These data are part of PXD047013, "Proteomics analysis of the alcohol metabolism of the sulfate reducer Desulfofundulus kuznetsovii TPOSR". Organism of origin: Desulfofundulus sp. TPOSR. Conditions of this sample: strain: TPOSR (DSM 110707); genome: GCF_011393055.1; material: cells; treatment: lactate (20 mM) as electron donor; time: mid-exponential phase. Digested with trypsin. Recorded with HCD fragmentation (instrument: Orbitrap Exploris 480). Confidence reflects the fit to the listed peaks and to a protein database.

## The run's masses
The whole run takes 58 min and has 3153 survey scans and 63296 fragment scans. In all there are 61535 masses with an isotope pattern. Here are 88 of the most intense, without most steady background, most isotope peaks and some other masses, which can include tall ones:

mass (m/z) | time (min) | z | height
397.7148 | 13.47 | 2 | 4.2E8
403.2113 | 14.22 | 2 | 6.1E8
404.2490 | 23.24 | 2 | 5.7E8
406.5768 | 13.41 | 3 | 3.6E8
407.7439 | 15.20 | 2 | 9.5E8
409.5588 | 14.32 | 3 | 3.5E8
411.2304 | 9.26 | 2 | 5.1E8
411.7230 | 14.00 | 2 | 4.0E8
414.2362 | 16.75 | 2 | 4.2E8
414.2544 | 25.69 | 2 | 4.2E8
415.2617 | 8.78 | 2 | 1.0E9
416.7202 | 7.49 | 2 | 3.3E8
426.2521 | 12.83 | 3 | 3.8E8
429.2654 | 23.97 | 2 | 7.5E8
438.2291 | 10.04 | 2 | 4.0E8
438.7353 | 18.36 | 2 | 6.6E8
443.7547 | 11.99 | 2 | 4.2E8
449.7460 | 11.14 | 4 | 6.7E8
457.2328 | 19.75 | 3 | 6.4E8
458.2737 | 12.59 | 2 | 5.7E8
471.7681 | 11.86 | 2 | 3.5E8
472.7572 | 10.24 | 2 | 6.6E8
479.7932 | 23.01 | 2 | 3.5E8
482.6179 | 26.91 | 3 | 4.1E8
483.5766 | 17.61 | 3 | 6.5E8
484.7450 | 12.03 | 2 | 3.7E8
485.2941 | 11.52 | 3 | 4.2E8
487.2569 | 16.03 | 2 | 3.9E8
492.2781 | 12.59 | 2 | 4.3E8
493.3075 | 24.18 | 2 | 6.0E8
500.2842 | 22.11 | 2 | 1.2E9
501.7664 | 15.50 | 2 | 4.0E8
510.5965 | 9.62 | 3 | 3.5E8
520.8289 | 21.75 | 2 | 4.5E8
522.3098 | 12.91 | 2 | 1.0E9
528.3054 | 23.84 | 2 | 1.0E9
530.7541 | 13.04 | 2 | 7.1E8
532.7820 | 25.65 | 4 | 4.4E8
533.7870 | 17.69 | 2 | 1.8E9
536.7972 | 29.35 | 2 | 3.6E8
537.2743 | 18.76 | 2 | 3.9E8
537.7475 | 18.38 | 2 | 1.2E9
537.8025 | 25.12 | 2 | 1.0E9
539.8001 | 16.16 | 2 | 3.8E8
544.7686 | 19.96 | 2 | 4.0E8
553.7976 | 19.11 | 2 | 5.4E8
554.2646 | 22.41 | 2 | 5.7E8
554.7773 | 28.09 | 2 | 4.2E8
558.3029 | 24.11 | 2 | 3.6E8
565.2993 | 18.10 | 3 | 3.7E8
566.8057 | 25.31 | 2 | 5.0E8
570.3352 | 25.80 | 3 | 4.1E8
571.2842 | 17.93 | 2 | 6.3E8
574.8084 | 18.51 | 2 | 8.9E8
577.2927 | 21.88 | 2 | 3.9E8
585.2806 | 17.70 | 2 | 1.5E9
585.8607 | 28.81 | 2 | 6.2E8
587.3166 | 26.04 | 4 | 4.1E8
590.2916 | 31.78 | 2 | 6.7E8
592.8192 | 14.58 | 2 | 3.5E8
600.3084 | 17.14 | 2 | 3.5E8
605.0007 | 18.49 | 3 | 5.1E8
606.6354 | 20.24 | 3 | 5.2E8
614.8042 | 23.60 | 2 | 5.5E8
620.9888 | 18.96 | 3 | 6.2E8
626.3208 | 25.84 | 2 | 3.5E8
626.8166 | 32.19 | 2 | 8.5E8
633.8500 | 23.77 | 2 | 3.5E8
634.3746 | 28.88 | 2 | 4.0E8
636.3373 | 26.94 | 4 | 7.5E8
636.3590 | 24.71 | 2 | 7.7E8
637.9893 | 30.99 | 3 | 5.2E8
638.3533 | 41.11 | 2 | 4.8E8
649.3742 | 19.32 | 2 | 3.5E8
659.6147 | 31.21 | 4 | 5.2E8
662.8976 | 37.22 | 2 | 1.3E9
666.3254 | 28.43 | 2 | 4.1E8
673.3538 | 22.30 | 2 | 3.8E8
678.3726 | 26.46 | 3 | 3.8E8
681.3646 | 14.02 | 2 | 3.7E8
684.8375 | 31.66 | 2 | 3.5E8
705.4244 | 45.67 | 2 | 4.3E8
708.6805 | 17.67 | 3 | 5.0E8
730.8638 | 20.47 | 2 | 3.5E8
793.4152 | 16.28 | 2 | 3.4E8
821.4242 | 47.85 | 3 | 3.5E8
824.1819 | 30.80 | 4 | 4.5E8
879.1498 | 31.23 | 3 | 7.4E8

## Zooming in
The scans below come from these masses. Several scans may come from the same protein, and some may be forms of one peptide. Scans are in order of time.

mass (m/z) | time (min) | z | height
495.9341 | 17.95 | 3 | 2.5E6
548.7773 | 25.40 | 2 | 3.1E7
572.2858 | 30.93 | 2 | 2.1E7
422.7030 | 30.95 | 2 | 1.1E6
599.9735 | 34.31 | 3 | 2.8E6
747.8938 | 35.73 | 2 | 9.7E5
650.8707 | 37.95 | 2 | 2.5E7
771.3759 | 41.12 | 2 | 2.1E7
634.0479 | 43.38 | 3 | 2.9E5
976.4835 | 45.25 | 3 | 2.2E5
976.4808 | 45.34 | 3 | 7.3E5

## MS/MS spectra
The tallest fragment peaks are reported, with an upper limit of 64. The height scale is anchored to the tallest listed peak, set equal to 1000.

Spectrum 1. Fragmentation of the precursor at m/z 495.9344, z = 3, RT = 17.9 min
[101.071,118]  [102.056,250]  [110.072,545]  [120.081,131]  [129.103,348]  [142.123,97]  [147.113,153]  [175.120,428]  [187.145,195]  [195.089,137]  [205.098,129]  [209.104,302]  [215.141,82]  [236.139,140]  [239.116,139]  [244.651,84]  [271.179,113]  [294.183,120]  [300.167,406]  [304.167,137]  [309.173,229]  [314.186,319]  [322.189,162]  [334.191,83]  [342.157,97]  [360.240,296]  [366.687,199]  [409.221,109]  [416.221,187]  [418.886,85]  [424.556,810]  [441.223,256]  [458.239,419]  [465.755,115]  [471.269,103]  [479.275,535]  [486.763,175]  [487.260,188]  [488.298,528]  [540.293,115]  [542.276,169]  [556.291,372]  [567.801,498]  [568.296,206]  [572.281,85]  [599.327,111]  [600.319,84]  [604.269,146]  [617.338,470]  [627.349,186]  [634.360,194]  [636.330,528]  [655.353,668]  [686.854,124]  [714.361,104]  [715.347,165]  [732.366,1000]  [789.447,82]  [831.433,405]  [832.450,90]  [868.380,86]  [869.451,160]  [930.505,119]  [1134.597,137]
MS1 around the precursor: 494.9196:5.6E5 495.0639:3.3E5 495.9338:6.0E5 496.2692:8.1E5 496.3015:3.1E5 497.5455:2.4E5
Fragment assignments: y1 +K (147.113); y3 +GR (360.240); y4 +Q (488.298); y4++ (244.651); y5 +E (617.338); y5++ (309.173); y6 +D (732.366); y6++ (366.687); y7 +V (831.433); y7++ (416.221); y8 +V (930.505); y8++ (465.755); y10 +GF (1134.597); y10++ (567.801); y11++ +H (636.330); y11+++ (424.556); y12++ +T (686.854); y12+++ (458.239); b2 +LT (215.141); b4 +HG (409.221); b5 +F (556.291); b6 +V (655.353); b8 +VD (869.451); y1-H2O (129.103); y4-NH3 (471.269); y4-NH3++ (236.139); y5-H2O (599.327); y5-NH3 (600.319); y5-H2O++ (300.167); y6-H2O (714.361); y6-NH3 (715.347); b3-H2O (334.191); a2 (187.145); internal HG (195.089); internal GF (205.098); internal TH (239.116); internal GFV (304.167); internal HGF (342.157); internal HGFV (441.223); immonium Q (101.071); immonium E (102.056); immonium H (110.072); immonium F (120.081)
Peptide: LTHGFVVDEQGRK
Probability: 99%
Protein: Isoleucine--tRNA ligase (ileS, A0A1M6CHS0, Desulfofundulus thermosubterraneus)

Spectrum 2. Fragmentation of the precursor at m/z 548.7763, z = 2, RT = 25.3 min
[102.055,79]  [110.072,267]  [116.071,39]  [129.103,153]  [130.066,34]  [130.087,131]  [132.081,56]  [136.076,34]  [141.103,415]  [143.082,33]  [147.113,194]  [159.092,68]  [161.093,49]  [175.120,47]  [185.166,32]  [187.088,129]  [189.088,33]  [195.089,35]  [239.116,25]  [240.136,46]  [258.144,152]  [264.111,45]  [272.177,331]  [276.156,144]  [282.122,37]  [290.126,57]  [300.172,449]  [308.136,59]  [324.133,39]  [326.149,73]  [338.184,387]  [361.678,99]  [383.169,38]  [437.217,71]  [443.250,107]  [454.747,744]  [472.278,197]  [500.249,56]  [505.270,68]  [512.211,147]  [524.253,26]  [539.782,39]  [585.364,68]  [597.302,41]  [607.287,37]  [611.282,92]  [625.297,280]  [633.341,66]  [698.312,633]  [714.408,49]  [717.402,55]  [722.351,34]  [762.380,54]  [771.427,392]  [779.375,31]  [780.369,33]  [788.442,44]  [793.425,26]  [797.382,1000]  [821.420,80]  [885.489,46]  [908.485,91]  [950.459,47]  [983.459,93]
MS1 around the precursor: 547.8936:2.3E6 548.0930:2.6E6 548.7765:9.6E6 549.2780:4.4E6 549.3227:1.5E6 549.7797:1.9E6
Fragment assignments: y1 +R (175.120); y2 +Y (338.184); y4 +AD (524.253); y5 +S (611.282); y6 +S (698.312); y7 +V (797.382); y8 +W (983.459); b2 +LW (300.172); y7-H2O (779.375); a2 (272.177); immonium Y (136.076); immonium W (159.092)
Peptide: LWVSSADYR
Probability: 99%
Protein: Isoleucine--tRNA ligase (ileS, A0A1M6CHS0, Desulfofundulus thermosubterraneus)

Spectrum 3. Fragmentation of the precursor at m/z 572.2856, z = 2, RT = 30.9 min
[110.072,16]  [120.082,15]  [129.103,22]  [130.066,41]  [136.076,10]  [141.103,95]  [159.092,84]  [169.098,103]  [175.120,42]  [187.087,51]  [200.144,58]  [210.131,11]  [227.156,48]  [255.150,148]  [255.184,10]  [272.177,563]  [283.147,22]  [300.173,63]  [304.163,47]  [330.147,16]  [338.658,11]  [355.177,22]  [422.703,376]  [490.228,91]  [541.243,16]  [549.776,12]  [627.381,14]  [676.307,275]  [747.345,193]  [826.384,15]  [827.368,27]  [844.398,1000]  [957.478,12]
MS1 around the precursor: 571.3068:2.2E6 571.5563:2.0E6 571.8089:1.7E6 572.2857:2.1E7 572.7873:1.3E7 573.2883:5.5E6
Fragment assignments: y1 +R (175.120); y2 +E (304.163); y4 +GE (490.228); y5 +W (676.307); y5++ (338.658); y6 +A (747.345); y7 +P (844.398); y7++ (422.703); y8 +I (957.478); b2 +WI (300.173); y5-NH3++ (330.147); y7-H2O (826.384); y7-NH3 (827.368); a2 (272.177); internal PA-CO (141.103); internal PA (169.098); internal PAW (355.177); internal PAWGE (541.243); immonium W (159.092)
Peptide: WIPAWGEER
Probability: 99%
Protein: Isoleucine--tRNA ligase (ileS, A0A1M6CHS0, Desulfofundulus thermosubterraneus)

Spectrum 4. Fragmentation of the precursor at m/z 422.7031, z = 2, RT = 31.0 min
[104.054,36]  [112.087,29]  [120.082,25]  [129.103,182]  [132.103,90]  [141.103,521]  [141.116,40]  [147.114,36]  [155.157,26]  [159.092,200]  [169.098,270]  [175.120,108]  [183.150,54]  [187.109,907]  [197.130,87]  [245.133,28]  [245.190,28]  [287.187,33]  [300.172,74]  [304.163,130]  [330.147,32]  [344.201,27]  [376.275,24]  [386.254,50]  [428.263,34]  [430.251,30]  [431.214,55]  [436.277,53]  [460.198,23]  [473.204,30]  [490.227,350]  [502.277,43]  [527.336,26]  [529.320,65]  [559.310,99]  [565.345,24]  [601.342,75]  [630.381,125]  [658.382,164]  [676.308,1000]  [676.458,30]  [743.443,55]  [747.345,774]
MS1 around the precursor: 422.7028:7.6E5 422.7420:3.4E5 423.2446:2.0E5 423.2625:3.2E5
Relative to scan 3, the neutral mass is about 299.17 Da lighter. The two peak together, so the shorter may have broken off the longer in the ion source. Recurring here: that scan's y1, y2, y4, y5 and y6.
Fragment assignments: y1 +R (175.120); y2 +E (304.163); y4 +GE (490.227); y5 +W (676.308); y6 +A (747.345); b2 +PA (169.098); y4-NH3 (473.204); y5-NH3++ (330.147); a2 (141.103); immonium R-NH3 (112.087); immonium W (159.092)
Peptide: PAWGEER
Probability: 98%
Protein: Isoleucine--tRNA ligase (ileS, A0A1M6CHS0, Desulfofundulus thermosubterraneus)

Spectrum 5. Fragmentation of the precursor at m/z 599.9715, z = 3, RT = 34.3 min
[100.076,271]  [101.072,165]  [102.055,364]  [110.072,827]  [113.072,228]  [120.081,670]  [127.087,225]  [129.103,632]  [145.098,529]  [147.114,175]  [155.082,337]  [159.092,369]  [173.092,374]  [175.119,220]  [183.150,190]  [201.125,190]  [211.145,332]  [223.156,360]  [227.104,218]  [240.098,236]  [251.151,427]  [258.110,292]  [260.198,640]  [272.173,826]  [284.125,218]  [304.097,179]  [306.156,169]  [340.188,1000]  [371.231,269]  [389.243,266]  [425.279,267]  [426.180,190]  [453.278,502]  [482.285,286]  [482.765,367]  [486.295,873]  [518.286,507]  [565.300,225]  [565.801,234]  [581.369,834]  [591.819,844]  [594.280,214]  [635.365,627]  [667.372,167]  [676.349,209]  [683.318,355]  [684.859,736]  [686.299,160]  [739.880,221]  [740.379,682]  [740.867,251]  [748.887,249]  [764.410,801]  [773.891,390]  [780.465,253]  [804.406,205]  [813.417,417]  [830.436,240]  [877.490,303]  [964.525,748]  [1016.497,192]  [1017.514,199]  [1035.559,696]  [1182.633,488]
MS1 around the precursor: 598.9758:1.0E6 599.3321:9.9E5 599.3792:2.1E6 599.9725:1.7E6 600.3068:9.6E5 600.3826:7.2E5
Fragment assignments: y1 +K (147.114); y5 (635.365); y6 +E (764.410); y7 +I (877.490); y8 +S (964.525); y8++ (482.765); y9 +A (1035.559); y9++ (518.286); y10 +F (1182.633); y10++ (591.819); y11++ +W (684.859); y12++ +Q (748.887); y13++ +E (813.417); b2 +AT (173.092); y1-H2O (129.103); y11-NH3++ (676.349); y12-H2O++ (739.880); y12-NH3++ (740.379); y13-H2O++ (804.406); b2-H2O (155.082); b3-H2O (284.125); b9-H2O (1016.497); a2 (145.098); internal SI (201.125); internal EQ-H2O (240.098); internal EQ (258.110); immonium Q (101.072); immonium E (102.055); immonium F (120.081); immonium W (159.092)
Peptide: ATEQWFASIEGFRQK
Probability: 99%
Protein: Isoleucine--tRNA ligase (ileS, A0A1M6CHS0, Desulfofundulus thermosubterraneus)

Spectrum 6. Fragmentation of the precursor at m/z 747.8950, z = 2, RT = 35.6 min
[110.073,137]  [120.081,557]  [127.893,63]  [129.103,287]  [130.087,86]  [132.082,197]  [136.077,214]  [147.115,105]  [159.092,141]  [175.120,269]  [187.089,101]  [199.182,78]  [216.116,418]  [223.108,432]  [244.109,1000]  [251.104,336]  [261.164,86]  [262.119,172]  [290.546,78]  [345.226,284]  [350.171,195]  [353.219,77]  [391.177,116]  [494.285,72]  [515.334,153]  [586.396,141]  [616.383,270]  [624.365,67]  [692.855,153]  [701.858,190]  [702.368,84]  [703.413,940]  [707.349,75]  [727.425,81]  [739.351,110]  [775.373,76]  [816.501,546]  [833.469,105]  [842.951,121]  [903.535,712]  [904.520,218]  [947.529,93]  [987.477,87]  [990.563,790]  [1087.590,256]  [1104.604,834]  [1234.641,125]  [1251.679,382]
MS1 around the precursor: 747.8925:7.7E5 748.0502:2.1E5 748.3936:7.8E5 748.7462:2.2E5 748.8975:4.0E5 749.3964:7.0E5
Fragment assignments: y1 +R (175.120); y3 +AV (345.226); y5 +AV (515.334); y6 +T (616.383); y7 +S (703.413); y8 +L (816.501); y9 +S (903.535); y10 +S (990.563); y11 +N (1104.604); y12 +F (1251.679); b2 +GW (244.109); b3 +F (391.177); y11-NH3 (1087.590); y12-NH3 (1234.641); a2 (216.116); internal FN (262.119); immonium F (120.081); immonium W (159.092)
Peptide: GWFNSSLSTAVAVR
Probability: 99%
Protein: Isoleucine--tRNA ligase (ileS, A0A1M6CHS0, Desulfofundulus thermosubterraneus)

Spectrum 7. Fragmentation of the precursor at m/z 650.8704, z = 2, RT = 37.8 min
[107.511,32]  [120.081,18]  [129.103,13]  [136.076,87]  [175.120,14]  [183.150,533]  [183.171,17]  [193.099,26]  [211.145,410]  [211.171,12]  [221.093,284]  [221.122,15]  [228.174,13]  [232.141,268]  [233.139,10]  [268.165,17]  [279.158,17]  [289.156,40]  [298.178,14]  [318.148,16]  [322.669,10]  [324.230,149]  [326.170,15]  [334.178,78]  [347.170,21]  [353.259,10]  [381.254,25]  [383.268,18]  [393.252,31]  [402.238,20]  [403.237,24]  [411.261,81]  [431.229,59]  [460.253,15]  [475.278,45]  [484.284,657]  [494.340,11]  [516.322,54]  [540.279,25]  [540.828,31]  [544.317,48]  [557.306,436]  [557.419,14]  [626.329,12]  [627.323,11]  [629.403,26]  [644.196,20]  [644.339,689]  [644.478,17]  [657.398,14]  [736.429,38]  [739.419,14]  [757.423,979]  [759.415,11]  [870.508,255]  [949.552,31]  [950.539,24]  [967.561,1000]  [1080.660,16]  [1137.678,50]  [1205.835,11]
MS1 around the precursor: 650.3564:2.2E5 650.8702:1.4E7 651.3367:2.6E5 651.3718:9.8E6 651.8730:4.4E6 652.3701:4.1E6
Fragment assignments: y1 +R (175.120); y2 +G (232.141); y3 +D (347.170); y4 +I (460.253); y5 +P (557.306); y6 +S (644.339); y7 +L (757.423); y8 +I (870.508); y9 +P (967.561); y9++ (484.284); y10++ +L (540.828); y11 +G (1137.678); b2 +YG (221.093); b3 +L (334.178); b4 +P (431.229); b5 +I (544.317); b6 +L (657.398); y5-NH3 (540.279); y6-H2O (626.329); y7-H2O (739.419); y9-H2O (949.552); y9-NH3 (950.539); y9-H2O++ (475.278); a2 (193.099); a4 (403.237); a5 (516.322); a6 (629.403); internal LP-CO (183.150); internal LP (211.145); internal GLP (268.165); internal LSP (298.178); internal LPI (324.230); internal PID (326.170); internal GLPI (381.254); internal PILS (411.261); immonium Y (136.076)
Peptide: YGLPILSPIDGR
Probability: 99%
Protein: Isoleucine--tRNA ligase (ileS, A0A1M6CHS0, Desulfofundulus thermosubterraneus)

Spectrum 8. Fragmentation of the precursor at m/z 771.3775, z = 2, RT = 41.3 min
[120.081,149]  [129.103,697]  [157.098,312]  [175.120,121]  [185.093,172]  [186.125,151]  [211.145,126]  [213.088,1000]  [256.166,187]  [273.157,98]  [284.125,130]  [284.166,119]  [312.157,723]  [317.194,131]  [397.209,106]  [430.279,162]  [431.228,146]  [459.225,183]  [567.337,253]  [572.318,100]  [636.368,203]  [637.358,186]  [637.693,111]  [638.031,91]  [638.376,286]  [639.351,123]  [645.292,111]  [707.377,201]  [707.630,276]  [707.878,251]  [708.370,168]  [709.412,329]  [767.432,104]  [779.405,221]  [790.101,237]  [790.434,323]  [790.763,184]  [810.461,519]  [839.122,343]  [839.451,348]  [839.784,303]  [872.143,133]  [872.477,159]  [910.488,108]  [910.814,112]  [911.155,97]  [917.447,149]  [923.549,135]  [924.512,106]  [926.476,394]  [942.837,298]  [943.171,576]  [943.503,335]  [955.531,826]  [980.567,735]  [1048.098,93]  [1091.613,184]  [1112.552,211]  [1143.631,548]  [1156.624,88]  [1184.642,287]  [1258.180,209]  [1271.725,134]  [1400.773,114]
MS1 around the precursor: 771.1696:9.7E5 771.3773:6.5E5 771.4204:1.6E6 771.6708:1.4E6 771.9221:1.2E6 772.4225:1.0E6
Compared with scan 5, this peptide measures about 256.15 Da lighter. Shifted by that mass: that scan's y8 to 708.370 (y6 here), y9 to 779.405 (y7 here), y10 to 926.476 (y8 here).
Fragment assignments: y1 +R (175.120); y6 (708.370); y7 +A (779.405); y8 +F (926.476); y9 +W (1112.552); b3-H2O (284.125); immonium F (120.081)
Peptide: ATEQWFASIEGFR
Probability: 90%
Protein: Isoleucine--tRNA ligase (ileS, A0A1M6CHS0, Desulfofundulus thermosubterraneus)

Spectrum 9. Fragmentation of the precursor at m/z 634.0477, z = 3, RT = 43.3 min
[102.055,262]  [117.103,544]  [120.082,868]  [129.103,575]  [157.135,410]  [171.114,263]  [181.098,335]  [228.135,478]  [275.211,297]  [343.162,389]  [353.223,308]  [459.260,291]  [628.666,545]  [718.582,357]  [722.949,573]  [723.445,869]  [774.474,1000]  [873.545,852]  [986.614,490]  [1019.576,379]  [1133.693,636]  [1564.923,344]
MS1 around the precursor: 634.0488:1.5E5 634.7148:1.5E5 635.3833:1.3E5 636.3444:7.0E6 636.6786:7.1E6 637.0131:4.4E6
Fragment assignments: y2 +KK (275.211); y7 (774.474); y8 +V (873.545); y9 +I (986.614); y10 +F (1133.693); y13++ +PTI (722.949); y1-H2O (129.103); internal AV (171.114); internal PTIF (459.260); immonium E (102.055); immonium F (120.082); y13++ M+1 (723.445)
Peptide: ARDLPTIFIVSAVELKK
Probability: 90%
Protein: Isoleucine--tRNA ligase (ileS, A0A1M6CHS0, Desulfofundulus thermosubterraneus)

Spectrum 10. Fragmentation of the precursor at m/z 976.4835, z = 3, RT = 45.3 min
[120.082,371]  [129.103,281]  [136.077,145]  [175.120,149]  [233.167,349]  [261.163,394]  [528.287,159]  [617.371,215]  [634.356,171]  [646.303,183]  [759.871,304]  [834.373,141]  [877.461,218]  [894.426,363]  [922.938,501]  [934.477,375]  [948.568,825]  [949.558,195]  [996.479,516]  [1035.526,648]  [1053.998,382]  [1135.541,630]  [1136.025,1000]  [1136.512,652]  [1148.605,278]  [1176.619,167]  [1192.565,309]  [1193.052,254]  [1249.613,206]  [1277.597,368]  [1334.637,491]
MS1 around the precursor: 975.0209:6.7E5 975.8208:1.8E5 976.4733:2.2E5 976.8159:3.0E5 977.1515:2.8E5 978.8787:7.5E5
Fragment assignments: y1 +R (175.120); y10++ (646.303); y12++ +QV (759.871); y15++ +PGD (894.426); y16++ +G (922.938); y17++ +F (996.479); y18++ +D (1053.998); y19++ +Y (1135.541); y22++ +GNL (1277.597); b2 +FL (261.163); b5-NH3 (528.287); a2 (233.167); immonium F (120.082); immonium Y (136.077)
Peptide: FLLGNLYDFGPGDQVPYDRLPEMDR
Probability: 90%
Protein: Isoleucine--tRNA ligase (ileS, A0A1M6CHS0, Desulfofundulus thermosubterraneus)

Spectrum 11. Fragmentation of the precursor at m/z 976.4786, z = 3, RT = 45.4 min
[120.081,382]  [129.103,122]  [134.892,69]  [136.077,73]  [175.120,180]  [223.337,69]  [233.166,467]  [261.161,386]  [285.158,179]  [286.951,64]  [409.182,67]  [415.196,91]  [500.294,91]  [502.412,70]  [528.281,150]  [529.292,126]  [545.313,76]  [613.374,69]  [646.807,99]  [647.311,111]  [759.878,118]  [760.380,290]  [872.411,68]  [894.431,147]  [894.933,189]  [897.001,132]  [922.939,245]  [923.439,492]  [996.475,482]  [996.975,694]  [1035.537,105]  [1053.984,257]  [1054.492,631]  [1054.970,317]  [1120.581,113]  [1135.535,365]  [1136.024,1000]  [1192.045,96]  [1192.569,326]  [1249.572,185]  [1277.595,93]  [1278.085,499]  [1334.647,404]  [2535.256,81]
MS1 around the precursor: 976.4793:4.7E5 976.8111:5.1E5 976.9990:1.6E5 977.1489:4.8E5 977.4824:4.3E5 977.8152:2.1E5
Same precursor as scan 10 and at about the same time. Shared peaks include scan 10's y1, y12++, y15++, y16++, y17++, y18++, y19++ and y22++.
Fragment assignments: y1 +R (175.120); y6 (760.380); y12++ (759.878); y15++ +PGD (894.431); y16++ +G (922.939); y17++ +F (996.475); y18++ +D (1053.984); y19++ +Y (1135.535); y20++ +L (1192.045); y22++ +GN (1277.595); b2 +FL (261.161); b5 +LGN (545.313); b5-NH3 (528.281); a2 (233.166); internal LGN (285.158); immonium F (120.081); immonium Y (136.077); y15++ M+1 (894.933); y16++ M+1 (923.439); y17++ M+1 (996.975); y18++ M+1 (1054.492)
Peptide: FLLGNLYDFGPGDQVPYDRLPEMDR
Probability: 90%
Protein: Isoleucine--tRNA ligase (ileS, A0A1M6CHS0, Desulfofundulus thermosubterraneus)

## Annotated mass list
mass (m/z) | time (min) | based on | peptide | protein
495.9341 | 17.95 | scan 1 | LTHGFVVDEQGRK | ileS
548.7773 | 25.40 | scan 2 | LWVSSADYR | ileS
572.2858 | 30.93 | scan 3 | WIPAWGEER | ileS
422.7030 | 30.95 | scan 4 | PAWGEER | ileS
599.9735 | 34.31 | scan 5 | ATEQWFASIEGFRQK | ileS
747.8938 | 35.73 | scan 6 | GWFNSSLSTAVAVR | ileS
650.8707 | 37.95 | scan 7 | YGLPILSPIDGR | ileS
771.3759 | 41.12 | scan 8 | ATEQWFASIEGFR | ileS
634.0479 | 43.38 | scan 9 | ARDLPTIFIVSAVELKK | ileS
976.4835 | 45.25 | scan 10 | FLLGNLYDFGPGDQVPYDRLPEMDR | ileS
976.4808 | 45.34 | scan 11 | FLLGNLYDFGPGDQVPYDRLPEMDR | ileS

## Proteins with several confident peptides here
- Scans 1, 2, 3, 4, 5, 6, 7, 8, 9, 10 and 11: 10 peptides of Isoleucine--tRNA ligase (ileS, A0A1M6CHS0, Desulfofundulus thermosubterraneus). These scans cover residues 340-351, 407-421, 431-439, 564-577, 586-598, 623-631, 657-681 and 850-866 of its 931 residues.